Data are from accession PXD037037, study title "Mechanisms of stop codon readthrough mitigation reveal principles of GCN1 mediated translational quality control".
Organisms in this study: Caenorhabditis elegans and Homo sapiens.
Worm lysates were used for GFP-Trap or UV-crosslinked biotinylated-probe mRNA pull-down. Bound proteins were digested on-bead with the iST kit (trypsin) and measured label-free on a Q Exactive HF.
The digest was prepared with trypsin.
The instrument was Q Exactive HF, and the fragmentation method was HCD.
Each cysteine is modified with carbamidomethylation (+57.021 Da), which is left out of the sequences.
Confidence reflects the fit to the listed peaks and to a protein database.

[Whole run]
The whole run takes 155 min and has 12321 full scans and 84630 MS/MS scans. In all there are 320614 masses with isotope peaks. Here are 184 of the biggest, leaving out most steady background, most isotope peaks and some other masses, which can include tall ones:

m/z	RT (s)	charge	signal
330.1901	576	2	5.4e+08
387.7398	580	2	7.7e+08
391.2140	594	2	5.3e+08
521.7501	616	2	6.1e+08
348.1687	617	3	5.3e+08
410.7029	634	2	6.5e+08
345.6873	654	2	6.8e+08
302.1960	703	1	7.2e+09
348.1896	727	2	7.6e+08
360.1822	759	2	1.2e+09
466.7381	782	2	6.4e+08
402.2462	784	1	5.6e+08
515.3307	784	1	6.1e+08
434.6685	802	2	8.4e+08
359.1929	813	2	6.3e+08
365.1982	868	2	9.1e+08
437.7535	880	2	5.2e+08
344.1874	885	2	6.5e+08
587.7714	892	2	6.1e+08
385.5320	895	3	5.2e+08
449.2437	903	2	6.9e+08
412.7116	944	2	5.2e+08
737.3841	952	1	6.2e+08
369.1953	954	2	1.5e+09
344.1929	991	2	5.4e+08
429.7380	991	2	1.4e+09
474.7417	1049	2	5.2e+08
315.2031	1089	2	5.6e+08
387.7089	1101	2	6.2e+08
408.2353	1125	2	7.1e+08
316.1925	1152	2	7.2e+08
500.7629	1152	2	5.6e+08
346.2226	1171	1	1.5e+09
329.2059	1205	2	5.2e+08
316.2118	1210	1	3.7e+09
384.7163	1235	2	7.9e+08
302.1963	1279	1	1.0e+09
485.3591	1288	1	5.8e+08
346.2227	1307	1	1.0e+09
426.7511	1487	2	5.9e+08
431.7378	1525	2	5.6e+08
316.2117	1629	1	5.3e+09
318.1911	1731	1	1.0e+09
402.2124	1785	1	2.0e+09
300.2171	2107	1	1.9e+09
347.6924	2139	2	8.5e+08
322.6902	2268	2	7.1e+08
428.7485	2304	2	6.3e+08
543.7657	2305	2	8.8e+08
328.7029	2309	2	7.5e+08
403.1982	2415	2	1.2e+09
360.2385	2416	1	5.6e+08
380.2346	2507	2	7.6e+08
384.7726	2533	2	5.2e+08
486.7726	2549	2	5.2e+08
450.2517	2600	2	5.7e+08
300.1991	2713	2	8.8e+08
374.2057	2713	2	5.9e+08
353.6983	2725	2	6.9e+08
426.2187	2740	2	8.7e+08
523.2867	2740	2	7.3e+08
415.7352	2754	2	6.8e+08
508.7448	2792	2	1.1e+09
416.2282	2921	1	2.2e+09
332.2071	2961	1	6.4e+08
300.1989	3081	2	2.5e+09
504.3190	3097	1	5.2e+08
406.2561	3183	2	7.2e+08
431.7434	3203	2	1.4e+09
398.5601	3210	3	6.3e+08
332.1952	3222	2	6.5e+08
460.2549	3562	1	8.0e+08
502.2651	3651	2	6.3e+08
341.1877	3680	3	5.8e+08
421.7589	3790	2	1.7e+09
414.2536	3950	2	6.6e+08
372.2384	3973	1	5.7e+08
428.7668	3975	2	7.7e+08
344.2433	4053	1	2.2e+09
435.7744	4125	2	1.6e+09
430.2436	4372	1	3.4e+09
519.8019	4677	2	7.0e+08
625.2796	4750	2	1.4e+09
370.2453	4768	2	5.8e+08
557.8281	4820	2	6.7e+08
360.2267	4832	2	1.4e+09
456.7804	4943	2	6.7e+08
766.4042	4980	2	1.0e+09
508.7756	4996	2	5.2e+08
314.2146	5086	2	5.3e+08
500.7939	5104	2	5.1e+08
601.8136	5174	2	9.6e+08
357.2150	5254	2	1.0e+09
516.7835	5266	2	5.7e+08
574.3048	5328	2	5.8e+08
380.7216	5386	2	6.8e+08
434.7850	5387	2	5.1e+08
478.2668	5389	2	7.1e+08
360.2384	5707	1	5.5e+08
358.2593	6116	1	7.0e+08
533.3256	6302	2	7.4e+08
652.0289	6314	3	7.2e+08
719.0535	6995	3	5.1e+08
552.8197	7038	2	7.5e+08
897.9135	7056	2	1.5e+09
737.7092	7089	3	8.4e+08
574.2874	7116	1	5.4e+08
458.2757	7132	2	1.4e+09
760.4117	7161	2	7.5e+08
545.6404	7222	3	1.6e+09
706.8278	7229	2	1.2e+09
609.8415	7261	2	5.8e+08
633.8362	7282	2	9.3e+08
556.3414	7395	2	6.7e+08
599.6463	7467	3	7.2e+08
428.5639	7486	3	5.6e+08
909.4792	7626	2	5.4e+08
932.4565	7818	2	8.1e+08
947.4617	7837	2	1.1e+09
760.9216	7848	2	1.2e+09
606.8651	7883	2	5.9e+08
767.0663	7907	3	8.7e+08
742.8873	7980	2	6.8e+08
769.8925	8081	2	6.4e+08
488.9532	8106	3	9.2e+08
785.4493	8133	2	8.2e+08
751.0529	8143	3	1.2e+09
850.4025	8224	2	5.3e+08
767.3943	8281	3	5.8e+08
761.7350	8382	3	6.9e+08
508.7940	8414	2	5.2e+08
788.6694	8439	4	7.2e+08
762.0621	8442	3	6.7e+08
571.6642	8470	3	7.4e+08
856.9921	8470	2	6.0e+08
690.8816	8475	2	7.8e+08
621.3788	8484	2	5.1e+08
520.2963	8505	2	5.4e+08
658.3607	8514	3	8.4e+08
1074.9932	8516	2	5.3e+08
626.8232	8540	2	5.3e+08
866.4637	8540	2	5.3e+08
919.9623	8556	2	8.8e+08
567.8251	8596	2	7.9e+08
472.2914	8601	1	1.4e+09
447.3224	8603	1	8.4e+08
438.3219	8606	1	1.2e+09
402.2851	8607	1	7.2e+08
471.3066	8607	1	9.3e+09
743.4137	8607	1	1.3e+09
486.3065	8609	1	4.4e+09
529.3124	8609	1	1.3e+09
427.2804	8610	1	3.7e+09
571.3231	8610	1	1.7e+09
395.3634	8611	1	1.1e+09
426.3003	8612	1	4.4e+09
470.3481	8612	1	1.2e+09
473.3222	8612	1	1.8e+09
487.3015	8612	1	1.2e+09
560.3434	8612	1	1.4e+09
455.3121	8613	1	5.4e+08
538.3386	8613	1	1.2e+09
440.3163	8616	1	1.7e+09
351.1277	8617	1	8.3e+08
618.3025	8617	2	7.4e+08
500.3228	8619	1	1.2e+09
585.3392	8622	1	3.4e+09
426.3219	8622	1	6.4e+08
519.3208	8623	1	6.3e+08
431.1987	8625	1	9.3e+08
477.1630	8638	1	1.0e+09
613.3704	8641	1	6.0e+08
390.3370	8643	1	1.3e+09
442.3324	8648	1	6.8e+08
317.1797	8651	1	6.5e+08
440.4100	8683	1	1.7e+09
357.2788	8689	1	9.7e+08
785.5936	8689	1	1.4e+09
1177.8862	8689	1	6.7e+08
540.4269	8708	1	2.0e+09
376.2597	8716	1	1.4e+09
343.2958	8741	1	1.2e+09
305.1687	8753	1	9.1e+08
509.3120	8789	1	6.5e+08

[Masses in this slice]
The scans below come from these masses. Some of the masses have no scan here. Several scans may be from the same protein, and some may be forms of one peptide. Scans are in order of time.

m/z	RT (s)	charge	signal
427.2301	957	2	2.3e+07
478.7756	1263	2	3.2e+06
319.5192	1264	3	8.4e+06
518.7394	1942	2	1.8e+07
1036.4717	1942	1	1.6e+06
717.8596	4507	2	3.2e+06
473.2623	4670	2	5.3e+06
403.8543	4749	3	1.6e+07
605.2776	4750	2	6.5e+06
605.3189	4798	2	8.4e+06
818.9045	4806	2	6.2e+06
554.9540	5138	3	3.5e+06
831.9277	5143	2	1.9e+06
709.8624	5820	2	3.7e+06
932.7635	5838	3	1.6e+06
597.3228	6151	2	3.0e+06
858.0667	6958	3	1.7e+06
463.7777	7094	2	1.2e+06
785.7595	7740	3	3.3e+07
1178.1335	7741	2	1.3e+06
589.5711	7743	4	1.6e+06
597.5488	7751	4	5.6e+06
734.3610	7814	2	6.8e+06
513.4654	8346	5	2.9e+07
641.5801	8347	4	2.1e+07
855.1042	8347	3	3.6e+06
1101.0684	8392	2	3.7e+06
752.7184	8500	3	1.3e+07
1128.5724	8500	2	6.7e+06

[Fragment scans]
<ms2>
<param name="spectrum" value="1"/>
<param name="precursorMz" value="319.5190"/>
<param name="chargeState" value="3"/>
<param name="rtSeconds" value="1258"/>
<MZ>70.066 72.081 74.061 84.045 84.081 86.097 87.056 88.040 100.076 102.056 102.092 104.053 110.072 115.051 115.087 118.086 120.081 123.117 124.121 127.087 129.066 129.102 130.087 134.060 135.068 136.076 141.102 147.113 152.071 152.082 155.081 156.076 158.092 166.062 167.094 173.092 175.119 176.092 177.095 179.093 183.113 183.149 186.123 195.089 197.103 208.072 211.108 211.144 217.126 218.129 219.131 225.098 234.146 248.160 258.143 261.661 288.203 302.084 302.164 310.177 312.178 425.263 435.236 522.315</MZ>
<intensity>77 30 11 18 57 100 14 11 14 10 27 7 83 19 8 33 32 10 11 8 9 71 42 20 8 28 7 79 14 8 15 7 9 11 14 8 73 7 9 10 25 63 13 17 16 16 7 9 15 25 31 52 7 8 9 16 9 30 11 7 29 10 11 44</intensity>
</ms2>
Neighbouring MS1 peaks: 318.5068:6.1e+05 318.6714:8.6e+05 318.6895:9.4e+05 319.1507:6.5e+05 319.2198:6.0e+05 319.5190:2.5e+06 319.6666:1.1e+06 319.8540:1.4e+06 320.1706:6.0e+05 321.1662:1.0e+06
Fragment annotation: y1+ +R (175.119), y2+ +H (312.178), y3+ +I (425.263), y4+ +P (522.315), y4++ (261.661), b2+ +SH (225.098), b4+ +PI (435.236), y1-NH3+ (158.092), a2+ (197.103), P immonium (70.066), L/I immonium (86.097), H immonium (110.072)
Plausible peptides:
1. SHPIPIHR (99%)
From: LITAF domain-containing protein (CELE_Y87G2A.19, Q56VY4)

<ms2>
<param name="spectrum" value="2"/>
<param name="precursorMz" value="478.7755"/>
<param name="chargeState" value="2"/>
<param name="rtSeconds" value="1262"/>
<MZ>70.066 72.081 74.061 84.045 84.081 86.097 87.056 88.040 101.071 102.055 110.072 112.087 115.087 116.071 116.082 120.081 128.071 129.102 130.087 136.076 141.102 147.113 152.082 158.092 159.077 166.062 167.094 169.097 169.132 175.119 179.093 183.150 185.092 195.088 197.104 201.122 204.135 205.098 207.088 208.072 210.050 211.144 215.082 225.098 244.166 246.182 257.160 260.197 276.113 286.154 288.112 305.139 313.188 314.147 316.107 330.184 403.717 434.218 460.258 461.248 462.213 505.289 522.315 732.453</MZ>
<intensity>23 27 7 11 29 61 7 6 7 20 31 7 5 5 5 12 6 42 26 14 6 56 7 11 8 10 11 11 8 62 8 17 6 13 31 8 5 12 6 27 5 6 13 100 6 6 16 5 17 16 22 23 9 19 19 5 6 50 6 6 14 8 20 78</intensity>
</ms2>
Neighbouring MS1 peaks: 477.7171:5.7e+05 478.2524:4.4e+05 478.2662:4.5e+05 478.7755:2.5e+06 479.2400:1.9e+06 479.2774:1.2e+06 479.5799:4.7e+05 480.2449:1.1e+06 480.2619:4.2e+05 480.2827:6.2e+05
Same neutral mass as scan 1, at another charge and at about the same time. Recurring here: that scan's b2+, y1+ and y4+.
Fragment annotation: y1+ +R (175.119), y4+ +PIH (522.315), y6+ +PI (732.453), b2+ +SH (225.098), y1-NH3+ (158.092), y4-NH3+ (505.289), b2-H2O+ (207.088), a2+ (197.104), P immonium (70.066), L/I immonium (86.097), H immonium (110.072), R-NH3 immonium (112.087)
Plausible peptides:
1. SHPIPIHR (90%)
From: LITAF domain-containing protein (CELE_Y87G2A.19, Q56VY4)

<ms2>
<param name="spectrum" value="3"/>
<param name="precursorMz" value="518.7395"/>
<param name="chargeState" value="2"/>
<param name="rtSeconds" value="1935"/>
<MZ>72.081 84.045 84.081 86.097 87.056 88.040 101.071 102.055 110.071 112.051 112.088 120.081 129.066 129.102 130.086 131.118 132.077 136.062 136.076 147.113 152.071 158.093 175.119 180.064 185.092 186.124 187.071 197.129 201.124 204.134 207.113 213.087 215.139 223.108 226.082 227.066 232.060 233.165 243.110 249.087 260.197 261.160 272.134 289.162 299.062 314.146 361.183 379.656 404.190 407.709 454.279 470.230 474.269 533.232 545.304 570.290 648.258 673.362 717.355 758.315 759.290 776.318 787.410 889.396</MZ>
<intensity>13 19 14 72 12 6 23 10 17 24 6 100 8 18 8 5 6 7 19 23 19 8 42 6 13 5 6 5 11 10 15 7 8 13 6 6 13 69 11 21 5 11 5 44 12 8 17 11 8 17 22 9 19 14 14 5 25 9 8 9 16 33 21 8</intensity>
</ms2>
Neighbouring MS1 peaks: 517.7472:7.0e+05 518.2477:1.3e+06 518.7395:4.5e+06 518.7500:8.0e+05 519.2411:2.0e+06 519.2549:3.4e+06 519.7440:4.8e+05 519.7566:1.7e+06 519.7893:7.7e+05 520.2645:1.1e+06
Fragment annotation: y1+ +R (175.119), y2+ +N (289.162), y3+ +D (404.190), y4+ +E (533.232), y5+ +D (648.258), y6+ +Q (776.318), y7+ +L (889.396), b2+ +FL (261.160), y1-NH3+ (158.093), y2-NH3+ (272.134), y6-NH3+ (759.290), y6-H2O++ (379.656), a2+ (233.165), E-H2O immonium (84.045), L/I immonium (86.097), N immonium (87.056), D immonium (88.040), Q immonium (101.071), E immonium (102.055), R-NH3 immonium (112.088), F immonium (120.081)
Plausible peptides:
1. FLQDEDNR (99%)
From: Innexin (inx-13, O44887)

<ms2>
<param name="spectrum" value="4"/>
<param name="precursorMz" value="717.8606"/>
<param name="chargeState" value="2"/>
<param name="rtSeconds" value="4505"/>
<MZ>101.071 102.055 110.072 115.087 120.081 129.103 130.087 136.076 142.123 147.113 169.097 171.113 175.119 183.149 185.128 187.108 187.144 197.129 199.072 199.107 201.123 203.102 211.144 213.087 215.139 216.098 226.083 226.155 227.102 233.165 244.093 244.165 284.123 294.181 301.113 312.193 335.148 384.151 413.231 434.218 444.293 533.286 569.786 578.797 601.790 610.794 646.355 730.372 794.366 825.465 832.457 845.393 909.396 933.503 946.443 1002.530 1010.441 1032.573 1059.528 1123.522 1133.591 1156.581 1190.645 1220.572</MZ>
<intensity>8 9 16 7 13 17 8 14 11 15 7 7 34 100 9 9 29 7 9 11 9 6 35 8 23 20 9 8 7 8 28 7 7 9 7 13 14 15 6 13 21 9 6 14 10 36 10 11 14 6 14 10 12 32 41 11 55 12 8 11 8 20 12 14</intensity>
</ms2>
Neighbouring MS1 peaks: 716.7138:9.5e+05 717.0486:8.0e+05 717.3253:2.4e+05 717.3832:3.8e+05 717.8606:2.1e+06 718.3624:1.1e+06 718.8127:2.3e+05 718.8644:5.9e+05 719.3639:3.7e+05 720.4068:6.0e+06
Fragment annotation: y1+ +R (175.119), y2+ +C (335.148), y3+ +V (434.218), y4+ +V (533.286), y6+ +NM(+15.99) (794.366), y7+ +D (909.396), y8+ +T (1010.441), y9+ +I (1123.522), y10+ +P (1220.572), y10++ (610.794), b2+ +IT (215.139), b3+ +P (312.193), y6-CH4SO+ (730.372), y7-CH4SO+ (845.393), y8-CH4SO+ (946.443), y9-CH4SO+ (1059.528), y10-CH4SO+ (1156.581), y10-CH4SO++ (578.797), y10-H2O++ (601.790), b2-H2O+ (197.129), b3-H2O+ (294.181), a2+ (187.144)
Plausible peptides:
1. ITPITDNM(+15.99)VVCR (99%)
From: Proteasome subunit beta (pbs-1, Q966I8)

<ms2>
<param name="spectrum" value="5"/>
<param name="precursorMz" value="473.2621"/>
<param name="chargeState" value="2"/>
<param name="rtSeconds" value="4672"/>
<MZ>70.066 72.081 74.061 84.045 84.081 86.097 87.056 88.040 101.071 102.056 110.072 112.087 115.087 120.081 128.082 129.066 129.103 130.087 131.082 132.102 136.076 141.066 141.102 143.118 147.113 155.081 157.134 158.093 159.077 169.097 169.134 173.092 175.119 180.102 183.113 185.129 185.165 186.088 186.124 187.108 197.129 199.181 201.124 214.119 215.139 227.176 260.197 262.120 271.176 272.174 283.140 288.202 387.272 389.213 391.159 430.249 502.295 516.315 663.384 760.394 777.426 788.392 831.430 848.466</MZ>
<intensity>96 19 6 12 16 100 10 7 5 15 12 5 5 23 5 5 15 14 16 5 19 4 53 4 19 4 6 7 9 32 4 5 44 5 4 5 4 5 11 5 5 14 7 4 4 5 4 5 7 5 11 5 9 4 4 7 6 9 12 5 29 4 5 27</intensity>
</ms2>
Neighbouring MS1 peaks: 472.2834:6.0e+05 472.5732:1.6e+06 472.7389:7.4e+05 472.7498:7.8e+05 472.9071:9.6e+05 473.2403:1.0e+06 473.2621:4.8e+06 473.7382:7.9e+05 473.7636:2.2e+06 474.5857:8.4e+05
Fragment annotation: y1+ +R (175.119), y2+ +L (288.202), y3+ +V (387.272), y4+ +E (516.315), y5+ +F (663.384), y6+ +N (777.426), y6++ (389.213), y7+ +A (848.466), b2+ +PA (169.097), b3+ +N (283.140), y1-NH3+ (158.093), y2-NH3+ (271.176), y6-NH3+ (760.394), y7-NH3+ (831.430), a2+ (141.102), int. AN (186.088), int. NF (262.120), int. NFE (391.159), P immonium (70.066), V immonium (72.081), E-H2O immonium (84.045), L/I immonium (86.097), N immonium (87.056), E immonium (102.056), R-NH3 immonium (112.087), F immonium (120.081)
Plausible peptides:
1. PANFEVLR (99%)
From: DREV methyltransferase (metl-9, Q22123)

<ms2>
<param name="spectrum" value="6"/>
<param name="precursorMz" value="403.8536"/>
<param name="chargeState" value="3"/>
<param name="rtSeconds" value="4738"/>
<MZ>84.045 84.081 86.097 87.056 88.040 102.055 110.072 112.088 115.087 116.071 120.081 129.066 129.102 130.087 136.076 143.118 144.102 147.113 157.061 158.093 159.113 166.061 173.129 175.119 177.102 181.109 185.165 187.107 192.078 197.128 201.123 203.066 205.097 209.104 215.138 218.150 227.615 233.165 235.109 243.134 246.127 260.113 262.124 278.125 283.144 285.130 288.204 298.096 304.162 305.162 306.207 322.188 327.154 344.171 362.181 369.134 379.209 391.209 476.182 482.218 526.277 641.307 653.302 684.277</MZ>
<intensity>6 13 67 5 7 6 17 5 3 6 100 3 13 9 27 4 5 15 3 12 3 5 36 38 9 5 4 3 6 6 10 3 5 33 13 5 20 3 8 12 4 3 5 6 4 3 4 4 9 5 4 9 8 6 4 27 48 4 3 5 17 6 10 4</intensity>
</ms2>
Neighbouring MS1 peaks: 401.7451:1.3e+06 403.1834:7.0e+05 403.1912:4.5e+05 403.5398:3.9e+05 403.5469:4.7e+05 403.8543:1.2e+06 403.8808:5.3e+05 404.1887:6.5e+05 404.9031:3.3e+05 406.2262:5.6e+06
Fragment annotation: y1+ +R (175.119), y2+ +F (322.188), y3+ +G (379.209), y4+ +F (526.277), y5+ +D (641.307), b2+ +AH (209.104), b3+ +C (369.134), b4+ +L (482.218), b5++ +S (285.130), b6+ +D (684.277), y1-NH3+ (158.093), y2-NH3+ (305.162), y3-NH3+ (362.181), a2+ (181.109), int. LS-CO (173.129), int. FG-CO (177.102), int. LS (201.123), int. SD (203.066), int. FG (205.097), int. HC (298.096), int. CLSD (476.182), L/I immonium (86.097), D immonium (88.040), H immonium (110.072), R-NH3 immonium (112.088), F immonium (120.081)
Plausible peptides:
1. AHCLSDFGFR (99%)
From: NADH dehydrogenase [ubiquinone] 1 alpha subcomplex subunit 9, mitochondrial (nduf-9, Q9N3H3)

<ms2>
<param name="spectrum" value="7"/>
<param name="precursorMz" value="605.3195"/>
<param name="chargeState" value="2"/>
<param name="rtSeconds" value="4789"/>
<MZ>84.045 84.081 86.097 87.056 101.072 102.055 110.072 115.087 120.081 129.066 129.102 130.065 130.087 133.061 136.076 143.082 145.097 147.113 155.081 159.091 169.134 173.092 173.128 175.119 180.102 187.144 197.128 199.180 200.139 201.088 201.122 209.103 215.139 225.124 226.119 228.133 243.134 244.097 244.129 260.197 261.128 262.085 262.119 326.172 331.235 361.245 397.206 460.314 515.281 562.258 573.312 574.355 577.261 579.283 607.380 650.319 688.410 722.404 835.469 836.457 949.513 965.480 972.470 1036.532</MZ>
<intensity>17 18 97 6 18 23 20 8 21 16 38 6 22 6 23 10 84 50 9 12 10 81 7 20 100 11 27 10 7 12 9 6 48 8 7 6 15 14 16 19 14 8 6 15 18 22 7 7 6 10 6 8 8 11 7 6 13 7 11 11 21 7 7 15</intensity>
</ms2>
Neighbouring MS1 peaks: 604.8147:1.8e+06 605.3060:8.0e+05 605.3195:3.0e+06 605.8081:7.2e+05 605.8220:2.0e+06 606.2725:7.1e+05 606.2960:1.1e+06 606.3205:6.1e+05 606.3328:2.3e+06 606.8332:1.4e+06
Fragment annotation: y1+ +K (147.113), y2+ +L (260.197), y3+ +A (331.235), y6+ +SGV (574.355), y8+ +FN (835.469), y9+ +N (949.513), b2+ +LM(+15.99) (261.128), y1-H2O+ (129.102), y1-NH3+ (130.087), b2-CH4SO+ (197.128), int. GVA (228.133), K-NH3 immonium (84.081), L/I immonium (86.097), N immonium (87.056), F immonium (120.081)
Plausible peptides:
1. LM(+15.99)NFNSGVALK (98%)
From: Innexin (inx-13, O44887)
Likely interfering peptide: TAAENDFVTLK [z=2] - b2+ (173.092), b3+ (244.129), y3+ (361.245), y4+ (460.314), y5+ (607.380), y7+ (836.457), y9+ (1036.532)

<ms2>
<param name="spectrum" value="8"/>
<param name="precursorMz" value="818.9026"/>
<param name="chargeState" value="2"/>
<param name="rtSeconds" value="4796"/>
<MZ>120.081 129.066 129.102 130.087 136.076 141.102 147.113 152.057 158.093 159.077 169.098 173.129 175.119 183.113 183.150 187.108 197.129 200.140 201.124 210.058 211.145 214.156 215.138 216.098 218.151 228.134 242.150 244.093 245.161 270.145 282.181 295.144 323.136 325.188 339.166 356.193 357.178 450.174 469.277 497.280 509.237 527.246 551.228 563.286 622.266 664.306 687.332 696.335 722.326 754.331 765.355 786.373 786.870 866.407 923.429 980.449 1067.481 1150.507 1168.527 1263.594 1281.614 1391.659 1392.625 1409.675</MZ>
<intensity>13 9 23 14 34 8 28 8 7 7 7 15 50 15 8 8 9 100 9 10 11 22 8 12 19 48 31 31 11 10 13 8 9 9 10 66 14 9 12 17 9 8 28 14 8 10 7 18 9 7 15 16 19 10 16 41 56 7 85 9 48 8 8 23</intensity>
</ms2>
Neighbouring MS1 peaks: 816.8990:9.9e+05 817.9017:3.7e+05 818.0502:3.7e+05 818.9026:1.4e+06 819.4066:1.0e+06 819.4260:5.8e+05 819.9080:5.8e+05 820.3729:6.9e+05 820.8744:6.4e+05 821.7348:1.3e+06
Fragment annotation: y1+ +R (175.119), y3+ +CD (450.174), y4+ +T (551.228), y5+ +I (664.306), y6+ +T (765.355), y7+ +T (866.407), y8+ +G (923.429), y9+ +G (980.449), y10+ +S (1067.481), y11+ +T (1168.527), y12+ +L (1281.614), y13+ +Q (1409.675), b2+ +NI (228.134), b3+ +Q (356.193), b4+ +L (469.277), y1-NH3+ (158.093), y11-H2O+ (1150.507), y12-H2O+ (1263.594), y13-H2O+ (1391.659), y13-NH3+ (1392.625), y13-H2O++ (696.335), b3-NH3+ (339.166), a2+ (200.140), int. GT (159.077), int. LT-H2O (197.129), int. IQ-CO (214.156), int. LT (215.138), int. GGT (216.098), int. IQ (242.150)
Plausible peptides:
1. NIQLTSGGTTITCDR (99%)
From: CUB_2 domain-containing protein (C18H7.11, Q4R118)

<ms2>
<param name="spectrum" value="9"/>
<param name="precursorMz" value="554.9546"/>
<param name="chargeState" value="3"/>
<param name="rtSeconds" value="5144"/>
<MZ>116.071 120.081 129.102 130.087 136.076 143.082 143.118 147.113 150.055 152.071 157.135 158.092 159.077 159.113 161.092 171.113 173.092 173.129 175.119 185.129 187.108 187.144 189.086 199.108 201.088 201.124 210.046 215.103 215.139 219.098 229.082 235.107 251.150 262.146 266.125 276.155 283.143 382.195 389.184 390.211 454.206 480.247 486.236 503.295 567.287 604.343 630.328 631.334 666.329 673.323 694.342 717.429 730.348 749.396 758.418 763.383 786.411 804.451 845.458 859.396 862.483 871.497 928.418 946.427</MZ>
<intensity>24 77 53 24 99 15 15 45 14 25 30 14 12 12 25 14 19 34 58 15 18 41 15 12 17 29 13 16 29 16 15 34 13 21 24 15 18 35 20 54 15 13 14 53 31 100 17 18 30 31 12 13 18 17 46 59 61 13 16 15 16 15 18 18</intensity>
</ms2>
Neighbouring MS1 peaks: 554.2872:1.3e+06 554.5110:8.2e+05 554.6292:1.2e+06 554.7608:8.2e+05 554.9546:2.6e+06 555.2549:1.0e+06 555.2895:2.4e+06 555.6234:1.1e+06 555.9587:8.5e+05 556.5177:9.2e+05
Fragment annotation: y1+ +R (175.119), y2+ +S (262.146), y3+ +Q (390.211), y4+ +L (503.295), y5+ +T (604.343), y6+ +L (717.429), y7+ +S (804.451), b2+ +ST (189.086), b5+ +GAH (454.206), b6+ +L (567.287), b7+ +Y (730.348), b8+ +E (859.396), b9+ +S (946.427), y1-NH3+ (158.092), b9-H2O+ (928.418), a2+ (161.092), int. GAH (266.125), Y immonium (136.076)
Plausible peptides:
1. STGAHLYESLTLQSR (99%)
From: Innexin (inx-13, O44887)

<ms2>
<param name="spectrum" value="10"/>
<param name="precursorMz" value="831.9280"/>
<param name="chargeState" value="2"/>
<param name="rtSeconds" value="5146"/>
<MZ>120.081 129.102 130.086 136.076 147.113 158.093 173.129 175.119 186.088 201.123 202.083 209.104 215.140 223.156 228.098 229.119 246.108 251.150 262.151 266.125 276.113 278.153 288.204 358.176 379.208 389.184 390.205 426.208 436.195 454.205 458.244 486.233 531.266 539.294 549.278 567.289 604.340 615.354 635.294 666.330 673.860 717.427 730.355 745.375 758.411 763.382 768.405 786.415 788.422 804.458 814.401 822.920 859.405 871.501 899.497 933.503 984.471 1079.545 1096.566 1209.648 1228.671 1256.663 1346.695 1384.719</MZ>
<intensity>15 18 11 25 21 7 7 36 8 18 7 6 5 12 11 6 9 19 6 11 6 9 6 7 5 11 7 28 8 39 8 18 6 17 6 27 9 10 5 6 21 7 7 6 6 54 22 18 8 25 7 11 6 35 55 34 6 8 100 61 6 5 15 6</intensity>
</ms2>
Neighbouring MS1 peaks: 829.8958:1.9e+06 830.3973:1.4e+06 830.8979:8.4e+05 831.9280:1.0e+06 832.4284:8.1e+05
The same neutral mass as scan 9, at another charge and at about the same time. Shared peaks include that scan's b5+, b6+, b7+, y1+, y2+, y5+, y6+ and y7+.
Fragment annotation: y1+ +R (175.119), y2+ +S (262.151), y5+ +TLQ (604.340), y6+ +L (717.427), y7+ +S (804.458), y8+ +E (933.503), y9+ +Y (1096.566), y10+ +L (1209.648), y11++ +H (673.860), b3+ +STG (246.108), b5+ +AH (454.205), b6+ +L (567.289), b7+ +Y (730.355), y1-NH3+ (158.093), y8-H2O++ (458.244), y9-NH3+ (1079.545), b3-H2O+ (228.098), b5-H2O+ (436.195), b6-H2O+ (549.278), a5+ (426.208), a6+ (539.294), precursor-H2O++ (822.920), int. SL-CO (173.129), int. SL (201.123), int. AH (209.104), int. LT (215.140), int. HL-CO (223.156), int. HL (251.150), int. GAH (266.125), int. GAHL (379.208), Y immonium (136.076)
Plausible peptides:
1. STGAHLYESLTLQSR (99%)
From: Innexin (inx-13, O44887)

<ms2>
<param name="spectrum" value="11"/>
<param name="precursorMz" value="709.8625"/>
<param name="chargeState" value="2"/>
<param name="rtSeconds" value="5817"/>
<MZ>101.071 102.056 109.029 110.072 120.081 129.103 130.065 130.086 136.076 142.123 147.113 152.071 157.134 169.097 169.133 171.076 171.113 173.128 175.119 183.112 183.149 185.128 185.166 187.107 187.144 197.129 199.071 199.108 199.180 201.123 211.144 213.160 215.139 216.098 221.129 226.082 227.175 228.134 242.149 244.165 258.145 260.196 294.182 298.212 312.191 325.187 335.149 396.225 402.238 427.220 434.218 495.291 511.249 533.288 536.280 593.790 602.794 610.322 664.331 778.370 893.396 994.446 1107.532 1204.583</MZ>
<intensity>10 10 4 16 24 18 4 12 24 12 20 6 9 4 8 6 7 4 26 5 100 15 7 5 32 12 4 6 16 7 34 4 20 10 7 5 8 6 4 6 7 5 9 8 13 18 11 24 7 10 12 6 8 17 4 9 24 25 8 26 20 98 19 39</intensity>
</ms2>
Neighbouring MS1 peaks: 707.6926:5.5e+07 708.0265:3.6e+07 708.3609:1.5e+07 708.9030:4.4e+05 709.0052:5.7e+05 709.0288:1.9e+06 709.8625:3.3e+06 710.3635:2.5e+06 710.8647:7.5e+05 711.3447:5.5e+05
Against scan 4, the neutral mass is about 16.00 Da lighter. Shared peaks include that scan's b2+, b3+, y1+, y2+, y3+ and y4+. Moved by the same mass: that scan's y6+ to 778.370, y7+ to 893.396, y8+ to 994.446, y9+ to 1107.532, y10+ to 1204.583.
Fragment annotation: y1+ +R (175.119), y2+ +C (335.149), y3+ +V (434.218), y4+ +V (533.288), y5+ +M (664.331), y6+ +N (778.370), y7+ +D (893.396), y8+ +T (994.446), y9+ +I (1107.532), y10+ +P (1204.583), y10++ (602.794), b2+ +IT (215.139), b3+ +P (312.191), y10-H2O++ (593.790), b2-H2O+ (197.129), b3-H2O+ (294.182), a2+ (187.144), int. TP-CO (171.113), int. PI-CO (183.149), int. TP (199.108), int. PI (211.144), int. PITD (427.220)
Plausible peptides:
1. ITPITDNMVVCR (99%)
From: Proteasome subunit beta (pbs-1, Q966I8)

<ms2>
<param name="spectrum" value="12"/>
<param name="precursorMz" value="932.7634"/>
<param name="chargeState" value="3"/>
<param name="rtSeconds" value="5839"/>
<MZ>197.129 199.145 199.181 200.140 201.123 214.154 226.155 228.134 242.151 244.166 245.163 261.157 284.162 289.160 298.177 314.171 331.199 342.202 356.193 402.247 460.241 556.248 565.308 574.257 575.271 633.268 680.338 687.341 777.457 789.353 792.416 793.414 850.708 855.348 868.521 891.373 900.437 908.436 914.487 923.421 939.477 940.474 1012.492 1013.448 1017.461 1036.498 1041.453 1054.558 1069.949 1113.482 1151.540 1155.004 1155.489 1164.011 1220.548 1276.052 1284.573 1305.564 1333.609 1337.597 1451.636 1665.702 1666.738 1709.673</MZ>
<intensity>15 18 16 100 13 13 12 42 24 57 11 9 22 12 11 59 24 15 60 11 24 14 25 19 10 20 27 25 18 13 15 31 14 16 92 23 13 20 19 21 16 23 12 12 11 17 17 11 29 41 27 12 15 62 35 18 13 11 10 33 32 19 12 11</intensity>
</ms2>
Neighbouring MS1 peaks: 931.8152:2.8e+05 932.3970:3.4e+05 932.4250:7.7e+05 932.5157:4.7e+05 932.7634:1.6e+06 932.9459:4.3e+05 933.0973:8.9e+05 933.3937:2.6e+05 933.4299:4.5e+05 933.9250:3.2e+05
Fragment annotation: y2+ +PK (244.166), y3+ +S (331.199), y4+ +E (460.241), y5+ +D (575.271), y12+ (1333.609), y15+ +TCD (1709.673), y15++ (855.348), y19++ (1041.453), y20++ +G (1069.949), y21++ +S (1113.482), y22++ +T (1164.011), y23++ +L (1220.548), y24++ +Q (1284.573), b2+ +NI (228.134), b3+ +Q (356.193), y2-H2O+ (226.155), y3-NH3+ (314.171), y22-H2O++ (1155.004), y22-NH3++ (1155.489), y24-NH3++ (1276.052), a2+ (200.140), int. IQ-CO (214.154), int. IQ (242.151)
Plausible peptides:
1. NIQLTSGGTTITCDRLGDSN(+0.98)DDESPK selected as M+1 (90%)
From: CUB_2 domain-containing protein (C18H7.11, Q4R118)

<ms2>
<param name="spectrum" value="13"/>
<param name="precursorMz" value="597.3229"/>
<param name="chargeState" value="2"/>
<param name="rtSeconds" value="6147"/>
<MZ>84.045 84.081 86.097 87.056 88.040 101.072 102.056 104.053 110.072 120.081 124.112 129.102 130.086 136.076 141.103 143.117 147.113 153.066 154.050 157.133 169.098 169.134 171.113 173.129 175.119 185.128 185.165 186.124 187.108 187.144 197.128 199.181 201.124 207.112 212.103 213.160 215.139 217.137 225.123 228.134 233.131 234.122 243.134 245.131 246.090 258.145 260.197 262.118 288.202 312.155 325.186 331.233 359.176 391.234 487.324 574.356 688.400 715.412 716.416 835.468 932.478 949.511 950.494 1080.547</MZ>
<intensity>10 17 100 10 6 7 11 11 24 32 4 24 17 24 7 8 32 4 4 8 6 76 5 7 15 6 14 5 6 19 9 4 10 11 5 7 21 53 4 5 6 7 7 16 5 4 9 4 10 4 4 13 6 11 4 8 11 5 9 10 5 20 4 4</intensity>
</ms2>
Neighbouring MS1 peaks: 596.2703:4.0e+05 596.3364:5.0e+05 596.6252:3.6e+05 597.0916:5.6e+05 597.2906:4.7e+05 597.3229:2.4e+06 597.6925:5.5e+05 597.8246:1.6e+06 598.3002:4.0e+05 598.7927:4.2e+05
Against scan 7, this peptide measures about 15.99 Da lighter. The peaks in common include that scan's y1+, y2+, y3+, y6+, y8+ and y9+. Shifted by that mass: scan 7's b2+ to 245.131.
Fragment annotation: y1+ +K (147.113), y2+ +L (260.197), y3+ +A (331.233), y5+ +GV (487.324), y6+ +S (574.356), y7+ +N (688.400), y8+ +F (835.468), y9+ +N (949.511), y10+ +M (1080.547), b2+ +LM (245.131), b3+ +N (359.176), y1-H2O+ (129.102), y1-NH3+ (130.086), y9-NH3+ (932.478), a2+ (217.137), int. VA-CO (143.117), int. AL-CO (157.133), int. VA (171.113), int. AL (185.128), int. GVA (228.134), int. NF-CO (234.122), int. MN (246.090), int. NF (262.118), K-NH3 immonium (84.081), L/I immonium (86.097), N immonium (87.056), M immonium (104.053), F immonium (120.081)
Plausible peptides:
1. LMNFNSGVALK (99%)
From: Innexin (inx-13, O44887)

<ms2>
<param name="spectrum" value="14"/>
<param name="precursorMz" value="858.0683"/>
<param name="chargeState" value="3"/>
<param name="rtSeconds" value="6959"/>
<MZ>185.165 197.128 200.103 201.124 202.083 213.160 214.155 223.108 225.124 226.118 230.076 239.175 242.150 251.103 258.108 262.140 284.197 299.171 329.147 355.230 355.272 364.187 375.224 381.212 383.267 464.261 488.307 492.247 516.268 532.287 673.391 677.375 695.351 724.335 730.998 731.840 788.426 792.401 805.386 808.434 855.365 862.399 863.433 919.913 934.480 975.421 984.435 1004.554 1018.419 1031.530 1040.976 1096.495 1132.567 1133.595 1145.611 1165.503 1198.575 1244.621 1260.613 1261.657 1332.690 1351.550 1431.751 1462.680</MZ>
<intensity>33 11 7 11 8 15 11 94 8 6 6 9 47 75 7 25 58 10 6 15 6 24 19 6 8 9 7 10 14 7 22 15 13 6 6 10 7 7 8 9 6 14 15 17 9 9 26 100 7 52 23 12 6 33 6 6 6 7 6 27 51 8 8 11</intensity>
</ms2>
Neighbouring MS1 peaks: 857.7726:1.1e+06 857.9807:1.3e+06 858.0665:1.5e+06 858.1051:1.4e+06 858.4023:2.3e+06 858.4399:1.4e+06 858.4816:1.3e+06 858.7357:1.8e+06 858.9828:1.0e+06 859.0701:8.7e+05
Fragment annotation: y2+ +DK (262.140), y3+ +L (375.224), y4+ +I (488.307), y6+ +GQ (673.391), y7+ +N(+0.98) (788.426), y10+ +NSR (1145.611), y11+ +D (1260.613), y13+ +SD (1462.680), y13++ (731.840), y14++ +F (805.386), y15++ +N (862.399), y16++ +D (919.913), y17++ +E (984.435), y18++ +I (1040.976), b2+ +SY (251.103), b3+ +L (364.187), b4+ +Q (492.247), y17-H2O++ (975.421), y19-NH3++ (1096.495), a2+ (223.108), int. NS (202.083), int. LQ-CO (214.155), int. DN (230.076), int. LQ (242.150), int. GQI (299.171)
Plausible peptides:
1. SYLQIEDNFSDDNSRN(+0.98)GQILDK (95%)
From: Innexin (inx-13, O44887)

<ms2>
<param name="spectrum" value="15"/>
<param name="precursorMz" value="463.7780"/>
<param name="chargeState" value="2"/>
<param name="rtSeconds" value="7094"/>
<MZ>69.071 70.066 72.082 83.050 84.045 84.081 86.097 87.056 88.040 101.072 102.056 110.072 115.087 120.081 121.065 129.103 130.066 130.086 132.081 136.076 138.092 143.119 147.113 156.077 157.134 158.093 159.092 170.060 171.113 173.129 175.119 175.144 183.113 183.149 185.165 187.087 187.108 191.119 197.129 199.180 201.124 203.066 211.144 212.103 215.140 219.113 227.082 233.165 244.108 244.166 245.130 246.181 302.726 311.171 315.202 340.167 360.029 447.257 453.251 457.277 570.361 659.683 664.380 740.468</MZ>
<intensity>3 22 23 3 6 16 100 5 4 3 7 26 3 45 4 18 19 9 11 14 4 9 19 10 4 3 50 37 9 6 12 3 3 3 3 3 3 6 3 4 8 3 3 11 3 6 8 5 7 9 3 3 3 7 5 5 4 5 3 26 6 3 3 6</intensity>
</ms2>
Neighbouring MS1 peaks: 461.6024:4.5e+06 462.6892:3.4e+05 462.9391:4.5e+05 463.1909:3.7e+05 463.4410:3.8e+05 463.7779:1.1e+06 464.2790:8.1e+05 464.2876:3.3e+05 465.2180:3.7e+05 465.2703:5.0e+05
Fragment annotation: y1+ +K (147.113), y2+ +V (246.181), y4+ +PN (457.277), y5+ +L (570.361), y7+ +GL (740.468), b2+ +WG (244.108), y1-H2O+ (129.103), y1-NH3+ (130.086), int. PNV (311.171), P immonium (70.066), V immonium (72.082), K-NH3 immonium (84.081), L/I immonium (86.097), N immonium (87.056), W immonium (159.092)
Plausible peptides:
1. WGLLPNVK (99%)
From: 5'-3' exoribonuclease 1 (xrn-1, Q9BHK7)

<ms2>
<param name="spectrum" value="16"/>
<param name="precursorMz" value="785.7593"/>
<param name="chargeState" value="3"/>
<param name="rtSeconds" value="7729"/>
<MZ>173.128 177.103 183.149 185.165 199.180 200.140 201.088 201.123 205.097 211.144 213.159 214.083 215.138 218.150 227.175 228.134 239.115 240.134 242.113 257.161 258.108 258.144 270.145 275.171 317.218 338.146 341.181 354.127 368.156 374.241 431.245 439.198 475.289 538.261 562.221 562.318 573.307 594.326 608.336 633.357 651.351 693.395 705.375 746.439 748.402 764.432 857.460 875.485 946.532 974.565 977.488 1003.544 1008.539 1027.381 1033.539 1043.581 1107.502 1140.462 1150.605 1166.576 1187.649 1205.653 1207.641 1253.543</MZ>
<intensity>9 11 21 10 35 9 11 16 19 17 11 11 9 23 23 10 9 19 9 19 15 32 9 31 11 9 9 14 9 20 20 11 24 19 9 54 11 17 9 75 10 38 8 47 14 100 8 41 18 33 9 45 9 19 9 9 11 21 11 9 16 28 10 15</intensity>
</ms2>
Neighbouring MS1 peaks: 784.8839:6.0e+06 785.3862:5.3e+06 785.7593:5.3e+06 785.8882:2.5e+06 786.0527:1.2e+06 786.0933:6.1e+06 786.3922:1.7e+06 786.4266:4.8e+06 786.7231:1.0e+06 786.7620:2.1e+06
Fragment annotation: y2+ +QK (275.171), y3+ +V (374.241), y4+ +T (475.289), y5+ +S (562.318), y6+ +A (633.357), y7+ +I (746.439), y8+ +E (875.485), y9+ +A (946.532), y10+ +G (1003.544), y11+ +F (1150.605), y12+ +G (1207.641), b2+ +LI (227.175), b6+ (693.395), b7+ +A (764.432), b8++ +P (431.245), b9+ +I (974.565), b12+ +SSG (1205.653), b14++ +FG (705.375), y2-H2O+ (257.161), y2-NH3+ (258.144), b10-H2O+ (1043.581), b12-H2O+ (1187.649), b12-H2O++ (594.326), a2+ (199.180), int. VT-CO (173.128), int. GF-CO (177.103), int. PI-CO (183.149), int. IV-CO (185.165), int. VQ-CO (200.140), int. EA (201.088), int. VT (201.123), int. GF (205.097), int. PI (211.144), int. IV (213.159), int. VQ (228.134), int. TH (239.115), int. GAE (258.108), int. HEA (338.146), int. THE (368.156)
Plausible peptides:
1. LIVTHEAPISSGFGAEIASTVQK (99%)
From: 2-oxoisovalerate dehydrogenase subunit beta, mitochondrial (bckd-1b, Q93619)

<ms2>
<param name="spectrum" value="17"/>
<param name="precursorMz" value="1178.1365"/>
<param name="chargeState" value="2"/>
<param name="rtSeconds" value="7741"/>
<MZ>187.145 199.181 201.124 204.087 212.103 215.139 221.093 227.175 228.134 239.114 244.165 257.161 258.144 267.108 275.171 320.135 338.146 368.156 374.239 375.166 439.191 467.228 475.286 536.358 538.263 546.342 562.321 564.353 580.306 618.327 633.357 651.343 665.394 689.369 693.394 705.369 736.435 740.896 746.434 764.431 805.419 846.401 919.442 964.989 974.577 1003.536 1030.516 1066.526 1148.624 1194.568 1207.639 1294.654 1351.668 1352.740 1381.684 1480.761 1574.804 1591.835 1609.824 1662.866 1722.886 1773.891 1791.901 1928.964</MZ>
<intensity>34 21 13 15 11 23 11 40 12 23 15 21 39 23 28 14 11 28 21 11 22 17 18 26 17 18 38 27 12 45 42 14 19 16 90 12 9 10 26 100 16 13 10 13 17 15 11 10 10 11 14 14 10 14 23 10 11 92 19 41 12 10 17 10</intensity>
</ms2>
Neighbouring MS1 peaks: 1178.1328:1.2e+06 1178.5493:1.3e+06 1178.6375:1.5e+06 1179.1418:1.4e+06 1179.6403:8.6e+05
The same neutral mass as scan 16, at another charge and at about the same time. Recurring here: scan 16's y2+, y3+, y4+, y5+, y6+, y7+, y10+ and y12+.
Fragment annotation: y2+ +QK (275.171), y3+ +V (374.239), y4+ +T (475.286), y5+ +S (562.321), y6+ +A (633.357), y7+ +I (746.434), y10+ +GAE (1003.536), y12+ +GF (1207.639), y13+ +S (1294.654), y14+ +S (1381.684), y16+ +PI (1591.835), y17+ +A (1662.866), y18+ +E (1791.901), y19+ +H (1928.964), y19++ (964.989), b2+ +LI (227.175), b5+ +VTH (564.353), b6+ +E (693.394), b7+ +A (764.431), b9+ +PI (974.577), b11+ +SS (1148.624), b13+ +GF (1352.740), b14++ +G (705.369), b15+ +A (1480.761), b15++ (740.896), b16+ +E (1609.824), b16++ (805.419), b17+ +I (1722.886), y2-H2O+ (257.161), y2-NH3+ (258.144), y16-NH3+ (1574.804), y18-H2O+ (1773.891), b5-H2O+ (546.342), a2+ (199.181), a5+ (536.358), a6+ (665.394), a7+ (736.435), int. VT (201.124), int. VQ (228.134), int. TH (239.114), int. HE (267.108), int. HEA-H2O (320.135), int. HEA (338.146), int. THE (368.156), int. THEA (439.191)
Plausible peptides:
1. LIVTHEAPISSGFGAEIASTVQK (99%)
From: 2-oxoisovalerate dehydrogenase subunit beta, mitochondrial (bckd-1b, Q93619)

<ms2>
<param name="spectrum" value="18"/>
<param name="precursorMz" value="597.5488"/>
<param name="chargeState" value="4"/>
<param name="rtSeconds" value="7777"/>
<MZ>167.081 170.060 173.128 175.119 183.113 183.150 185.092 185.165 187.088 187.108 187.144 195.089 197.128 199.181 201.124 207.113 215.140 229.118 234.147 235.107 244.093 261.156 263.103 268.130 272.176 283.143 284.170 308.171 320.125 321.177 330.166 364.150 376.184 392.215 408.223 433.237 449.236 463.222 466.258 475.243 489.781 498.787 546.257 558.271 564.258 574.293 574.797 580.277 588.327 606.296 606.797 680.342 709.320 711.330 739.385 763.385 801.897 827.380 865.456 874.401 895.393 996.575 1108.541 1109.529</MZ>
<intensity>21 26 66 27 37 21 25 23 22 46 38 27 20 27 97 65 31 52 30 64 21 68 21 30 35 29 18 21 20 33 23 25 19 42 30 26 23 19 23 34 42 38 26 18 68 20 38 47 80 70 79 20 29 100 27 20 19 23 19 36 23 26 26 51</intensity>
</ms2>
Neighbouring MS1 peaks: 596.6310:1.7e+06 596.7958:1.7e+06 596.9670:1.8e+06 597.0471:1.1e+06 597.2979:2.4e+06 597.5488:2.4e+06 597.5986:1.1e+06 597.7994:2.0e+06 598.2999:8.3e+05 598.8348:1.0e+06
Fragment annotation: y2+ +HK (284.170), y6+ (680.342), y7+ +M(+15.99) (827.380), y11++ (606.296), b2+ +IT (215.140), b3+ +D (330.166), y7-CH4SO+ (763.385), y11-CH4SO++ (574.293), b2-H2O+ (197.128), a2+ (187.144), y11-CH4SO++ isotope (574.797), y11++ isotope (606.797)
Plausible peptides:
1. ITDFVSFYSLPSTVM(+15.99)GHTTHK selected as M+3 (80%)
From: Probable glycylpeptide N-tetradecanoyltransferase (nmt-1, P46548), if the peptide is right

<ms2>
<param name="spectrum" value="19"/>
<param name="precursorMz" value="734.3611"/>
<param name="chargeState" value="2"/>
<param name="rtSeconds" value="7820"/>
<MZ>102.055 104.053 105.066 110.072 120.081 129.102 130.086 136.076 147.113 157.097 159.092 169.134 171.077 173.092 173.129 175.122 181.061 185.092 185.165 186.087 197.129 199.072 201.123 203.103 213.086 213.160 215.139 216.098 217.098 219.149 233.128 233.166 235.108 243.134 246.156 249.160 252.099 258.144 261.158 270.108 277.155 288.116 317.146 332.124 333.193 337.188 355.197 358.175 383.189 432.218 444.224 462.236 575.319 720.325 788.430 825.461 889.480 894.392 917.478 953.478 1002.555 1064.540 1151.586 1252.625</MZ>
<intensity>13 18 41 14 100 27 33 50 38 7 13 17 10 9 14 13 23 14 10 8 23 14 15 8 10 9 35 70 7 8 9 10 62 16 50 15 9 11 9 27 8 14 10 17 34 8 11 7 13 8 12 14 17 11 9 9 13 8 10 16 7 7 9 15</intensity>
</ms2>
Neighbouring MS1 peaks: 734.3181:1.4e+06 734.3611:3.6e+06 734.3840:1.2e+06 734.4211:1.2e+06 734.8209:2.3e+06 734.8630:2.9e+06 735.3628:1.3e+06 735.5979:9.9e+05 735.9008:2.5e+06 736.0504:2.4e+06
Fragment annotation: y1+ +K (147.113), y2+ +W (333.193), y3+ +E (462.236), y4+ +L (575.319), y6+ +NV (788.430), y7+ +E (917.478), y8+ +F (1064.540), y9+ +S (1151.586), y10+ +T (1252.625), b2+ +SQ (216.098), b3+ +T (317.146), y1-H2O+ (129.102), y1-NH3+ (130.086), y3-H2O+ (444.224), b2-NH3+ (199.072), E immonium (102.055), F immonium (120.081), W immonium (159.092)
Plausible peptides:
1. SQTSFENVLEWK (99%)
From: Putative metalloproteinase inhibitor tag-225 (tag-225, Q21265)

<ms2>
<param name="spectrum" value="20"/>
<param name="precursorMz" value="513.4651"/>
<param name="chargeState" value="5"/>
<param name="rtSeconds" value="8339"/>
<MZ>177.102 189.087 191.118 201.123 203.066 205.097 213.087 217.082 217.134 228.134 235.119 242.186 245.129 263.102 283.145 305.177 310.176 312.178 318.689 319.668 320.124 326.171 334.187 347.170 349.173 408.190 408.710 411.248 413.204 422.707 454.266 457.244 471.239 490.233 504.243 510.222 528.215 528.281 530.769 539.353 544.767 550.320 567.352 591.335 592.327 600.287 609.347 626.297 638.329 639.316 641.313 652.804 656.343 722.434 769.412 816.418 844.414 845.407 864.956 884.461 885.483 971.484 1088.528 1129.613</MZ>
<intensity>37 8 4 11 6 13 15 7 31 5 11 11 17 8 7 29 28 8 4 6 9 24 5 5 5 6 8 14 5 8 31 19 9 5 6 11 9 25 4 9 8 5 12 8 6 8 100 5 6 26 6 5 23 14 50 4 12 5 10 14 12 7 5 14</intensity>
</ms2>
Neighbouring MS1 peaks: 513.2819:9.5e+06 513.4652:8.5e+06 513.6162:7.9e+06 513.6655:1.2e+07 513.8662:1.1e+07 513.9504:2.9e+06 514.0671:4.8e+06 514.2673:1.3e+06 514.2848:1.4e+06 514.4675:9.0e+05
Fragment annotation: y2+ +HR (312.178), y3+ +V (411.248), y5+ +PT (609.347), y5++ (305.177), y6+ +L (722.434), y7+ +Y (885.483), y9+ +PF (1129.613), y13++ (816.418), y14++ +P (864.956), b3+ +VAG (228.134), b5+ +FD (490.233), y5-H2O+ (591.335), y5-NH3+ (592.327), int. GFD (320.124), int. PHV (334.187), int. PFY (408.190), int. PHVHE (600.287)
Plausible peptides:
1. VAGFDTPFPHVHEPFYLPTVHR (90%)
From: 2-oxoisovalerate dehydrogenase subunit beta, mitochondrial (bckd-1b, Q93619)
Likely interfering peptide: KLPDISDLQAFYK [z=3] - b2+ (242.186), y2+ (310.176), b4+ (454.266), y3+ (457.244), y4+ (528.281), b5+ (567.352), y5+ (656.343), b7+ (769.412), y8+ (971.484)

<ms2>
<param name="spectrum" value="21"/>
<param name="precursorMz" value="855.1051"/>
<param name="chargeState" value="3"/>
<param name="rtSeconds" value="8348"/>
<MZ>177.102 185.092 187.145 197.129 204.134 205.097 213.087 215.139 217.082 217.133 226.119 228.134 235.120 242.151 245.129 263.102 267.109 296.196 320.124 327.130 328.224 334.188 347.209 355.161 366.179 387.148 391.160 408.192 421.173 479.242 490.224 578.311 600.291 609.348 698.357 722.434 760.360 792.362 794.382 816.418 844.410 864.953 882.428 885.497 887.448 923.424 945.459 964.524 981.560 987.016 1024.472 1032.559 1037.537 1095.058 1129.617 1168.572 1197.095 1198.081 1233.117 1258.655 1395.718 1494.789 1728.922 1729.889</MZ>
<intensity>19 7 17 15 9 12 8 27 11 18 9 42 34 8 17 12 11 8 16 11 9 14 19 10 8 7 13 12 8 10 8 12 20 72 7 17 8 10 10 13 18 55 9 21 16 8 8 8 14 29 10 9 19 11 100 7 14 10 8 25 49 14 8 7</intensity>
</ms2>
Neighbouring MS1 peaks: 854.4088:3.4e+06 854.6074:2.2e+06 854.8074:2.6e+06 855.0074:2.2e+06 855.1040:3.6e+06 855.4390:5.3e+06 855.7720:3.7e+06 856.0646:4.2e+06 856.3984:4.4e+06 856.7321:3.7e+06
The same neutral mass as scan 20, in a different charge state and at about the same time. The peaks in common include that scan's b3+, b5+, y5+, y6+, y7+, y9+, y13++ and y14++.
Fragment annotation: y5+ (609.348), y6+ +L (722.434), y7+ +Y (885.497), y8+ +F (1032.559), y9+ +P (1129.617), y10+ +E (1258.655), y11+ +H (1395.718), y11++ (698.357), y12+ +V (1494.789), y13++ +H (816.418), y14+ +P (1728.922), y14++ (864.953), y16++ +PF (987.016), y17++ +T (1037.537), y18++ +D (1095.058), y20++ +GF (1197.095), b3+ +VAG (228.134), b5+ +FD (490.224), b11+ (1168.572), int. GF-CO (177.102), int. GF (205.097), int. DT (217.082), int. PF-CO (217.133), int. PH (235.120), int. PF (245.129), int. FD (263.102), int. HE (267.109), int. GFD (320.124), int. PHV (334.188), int. VHE (366.179), int. AGFD (391.160), int. PFY (408.192), int. GFDT (421.173), int. PFPH (479.242), int. PFPHV (578.311), int. PHVHE (600.291)
Plausible peptides:
1. VAGFDTPFPHVHEPFYLPTVHR (99%)
From: 2-oxoisovalerate dehydrogenase subunit beta, mitochondrial (bckd-1b, Q93619)

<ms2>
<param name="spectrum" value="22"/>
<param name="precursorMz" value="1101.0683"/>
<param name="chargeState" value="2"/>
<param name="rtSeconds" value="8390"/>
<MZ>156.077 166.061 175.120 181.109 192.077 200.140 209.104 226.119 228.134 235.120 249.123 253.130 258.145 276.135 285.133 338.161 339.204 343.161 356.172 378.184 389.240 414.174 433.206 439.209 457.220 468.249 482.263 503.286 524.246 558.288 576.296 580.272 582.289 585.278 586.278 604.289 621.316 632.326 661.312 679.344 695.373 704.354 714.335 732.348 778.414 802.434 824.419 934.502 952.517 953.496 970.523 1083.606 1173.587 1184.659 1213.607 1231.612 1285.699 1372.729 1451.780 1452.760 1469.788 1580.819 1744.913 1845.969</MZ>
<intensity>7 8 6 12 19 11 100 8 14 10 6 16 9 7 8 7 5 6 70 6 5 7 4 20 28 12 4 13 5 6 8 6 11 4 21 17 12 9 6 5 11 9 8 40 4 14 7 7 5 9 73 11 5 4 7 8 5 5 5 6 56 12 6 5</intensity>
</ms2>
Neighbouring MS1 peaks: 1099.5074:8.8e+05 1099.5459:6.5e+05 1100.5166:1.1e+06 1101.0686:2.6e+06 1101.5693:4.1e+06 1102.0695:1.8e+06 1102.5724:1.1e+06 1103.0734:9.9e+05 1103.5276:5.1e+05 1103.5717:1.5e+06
Fragment annotation: y3+ +LEK (389.240), y4+ +N (503.286), y5+ +E (632.326), y7+ +GL (802.434), y9+ +PA (970.523), y10+ +L (1083.606), y11+ +T (1184.659), y12+ +T (1285.699), y13+ +S (1372.729), y14+ +P (1469.788), y16+ +FQ (1744.913), y17+ +T (1845.969), b2+ +AH (209.104), b3+ +F (356.172), b4+ +T (457.220), b5+ +F (604.289), b6+ +Q (732.348), b11+ (1231.612), y2-H2O+ (258.145), y9-H2O+ (952.517), y9-NH3+ (953.496), y14-H2O+ (1451.780), y14-NH3+ (1452.760), y15-NH3+ (1580.819), b3-H2O+ (338.161), b4-H2O+ (439.209), b5-H2O+ (586.278), b6-H2O+ (714.335), b11-H2O+ (1213.607), a2+ (181.109), a5+ (576.296), a6+ (704.354), int. NL-CO (200.140), int. QP (226.119), int. NL (228.134), int. FT (249.123), int. FQ (276.135), int. HF (285.133), int. LPAG (339.204), int. PAGLE (468.249), int. PAGLEN (582.289)
Plausible peptides:
1. AHFTFQPSTTLPAGLENLEK (99%)
From: 2-oxoisovalerate dehydrogenase subunit beta, mitochondrial (bckd-1b, Q93619)

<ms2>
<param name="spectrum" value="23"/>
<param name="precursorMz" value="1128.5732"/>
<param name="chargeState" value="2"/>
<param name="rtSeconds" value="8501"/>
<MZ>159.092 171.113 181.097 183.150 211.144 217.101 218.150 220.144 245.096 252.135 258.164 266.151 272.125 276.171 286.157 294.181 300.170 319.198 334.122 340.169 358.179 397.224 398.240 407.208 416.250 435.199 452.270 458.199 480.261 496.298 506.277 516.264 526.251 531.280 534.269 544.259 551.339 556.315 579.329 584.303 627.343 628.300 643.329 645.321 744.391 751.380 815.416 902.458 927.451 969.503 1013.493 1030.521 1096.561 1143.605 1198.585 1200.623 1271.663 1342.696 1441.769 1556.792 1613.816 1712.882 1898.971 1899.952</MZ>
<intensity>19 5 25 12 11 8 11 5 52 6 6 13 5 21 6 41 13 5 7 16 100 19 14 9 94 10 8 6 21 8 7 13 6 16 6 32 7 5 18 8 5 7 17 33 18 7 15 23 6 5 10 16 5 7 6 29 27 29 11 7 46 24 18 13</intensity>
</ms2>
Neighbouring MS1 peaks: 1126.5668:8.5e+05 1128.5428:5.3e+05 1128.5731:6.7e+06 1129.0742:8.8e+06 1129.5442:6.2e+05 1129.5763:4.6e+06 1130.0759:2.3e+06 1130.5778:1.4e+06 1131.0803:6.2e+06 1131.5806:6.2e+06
Fragment annotation: y2+ +AK (218.150), y3+ +T (319.198), y4+ +P (416.250), y5+ +D (531.280), y6+ +N (645.321), y7+ +V (744.391), y9+ +SA (902.458), y10+ +Q (1030.521), y11+ +I (1143.605), y12+ +G (1200.623), y13+ +A (1271.663), y14+ +A (1342.696), y15+ +V (1441.769), y16+ +D (1556.792), y17+ +G (1613.816), y18+ +V (1712.882), y19+ +W (1898.971), b2+ +M(+15.99)P (245.096), b3+ +I (358.179), b4+ +W (544.259), b5+ +V (643.329), y4-H2O+ (398.240), y6-NH3+ (628.300), y10-NH3+ (1013.493), b2-CH4SO+ (181.097), b3-CH4SO+ (294.181), b3-H2O+ (340.169), b4-CH4SO+ (480.261), b4-H2O+ (526.251), b5-CH4SO+ (579.329), b7-CH4SO+ (751.380), a2+ (217.101), a4+ (516.264), int. VA (171.113), int. PI-CO (183.150), int. PI (211.144), int. VGD (272.125), int. WV (286.157), int. IW (300.170), int. PIW (397.224), W immonium (159.092)
Plausible peptides:
1. M(+15.99)PIWVGDVAAGIQSAVNDPTAK (99%)
From: NADH dehydrogenase [ubiquinone] 1 alpha subcomplex subunit 9, mitochondrial (nduf-9, Q9N3H3)

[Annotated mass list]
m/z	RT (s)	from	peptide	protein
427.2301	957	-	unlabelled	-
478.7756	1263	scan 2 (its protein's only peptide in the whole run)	SHPIPIHR	LITAF domain-containing protein (Q56VY4) (rests on one peptide)
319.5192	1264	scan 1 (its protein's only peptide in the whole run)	SHPIPIHR	LITAF domain-containing protein (Q56VY4) (rests on one peptide)
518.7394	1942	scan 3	FLQDEDNR	inx-13
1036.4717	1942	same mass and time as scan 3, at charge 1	FLQDEDNR	inx-13
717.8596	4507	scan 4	ITPITDNM(+15.99)VVCR	pbs-1
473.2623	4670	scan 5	PANFEVLR	metl-9
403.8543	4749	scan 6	AHCLSDFGFR	nduf-9
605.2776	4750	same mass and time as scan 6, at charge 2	AHCLSDFGFR	nduf-9
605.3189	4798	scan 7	LM(+15.99)NFNSGVALK	inx-13
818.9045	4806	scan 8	NIQLTSGGTTITCDR	C18H7.11
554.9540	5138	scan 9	STGAHLYESLTLQSR	inx-13
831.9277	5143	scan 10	STGAHLYESLTLQSR	inx-13
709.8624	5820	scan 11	ITPITDNMVVCR	pbs-1
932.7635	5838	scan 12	NIQLTSGGTTITCDRLGDSN(+0.98)DDESPK selected as M+1	C18H7.11
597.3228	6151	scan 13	LMNFNSGVALK	inx-13
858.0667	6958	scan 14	SYLQIEDNFSDDNSRN(+0.98)GQILDK	inx-13
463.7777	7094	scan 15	WGLLPNVK	xrn-1
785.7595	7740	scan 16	LIVTHEAPISSGFGAEIASTVQK	bckd-1b
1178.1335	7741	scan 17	LIVTHEAPISSGFGAEIASTVQK	bckd-1b
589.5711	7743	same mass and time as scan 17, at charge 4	LIVTHEAPISSGFGAEIASTVQK	bckd-1b
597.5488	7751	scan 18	ITDFVSFYSLPSTVM(+15.99)GHTTHK selected as M+3 (uncertain)	nmt-1, if the peptide is right
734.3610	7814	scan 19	SQTSFENVLEWK	tag-225
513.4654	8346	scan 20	VAGFDTPFPHVHEPFYLPTVHR	bckd-1b
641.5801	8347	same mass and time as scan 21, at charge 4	VAGFDTPFPHVHEPFYLPTVHR	bckd-1b
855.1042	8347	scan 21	VAGFDTPFPHVHEPFYLPTVHR	bckd-1b
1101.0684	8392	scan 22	AHFTFQPSTTLPAGLENLEK	bckd-1b
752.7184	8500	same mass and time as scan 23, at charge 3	M(+15.99)PIWVGDVAAGIQSAVNDPTAK	nduf-9
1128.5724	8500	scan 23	M(+15.99)PIWVGDVAAGIQSAVNDPTAK	nduf-9

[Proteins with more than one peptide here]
- Scans 3, 7, 9, 10, 13 and 14: 4 peptides of Innexin (inx-13, O44887). These scans cover residues 121-131, 154-168, 308-329 and 366-373 of its 385 residues.
- Scans 6 and 23: 2 peptides of NADH dehydrogenase [ubiquinone] 1 alpha subcomplex subunit 9, mitochondrial (nduf-9, Q9N3H3). These scans cover residues 254-275 and 300-309 of its 431 residues.
- Scans 8 and 12: 2 peptides of CUB_2 domain-containing protein (C18H7.11, Q4R118). These scans cover residues 57-82 of its 404 residues.
- Scans 16, 17, 20, 21 and 22: 3 peptides of 2-oxoisovalerate dehydrogenase subunit beta, mitochondrial (bckd-1b, Q93619). These scans cover residues 23-42, 299-321 and 334-355 of its 366 residues.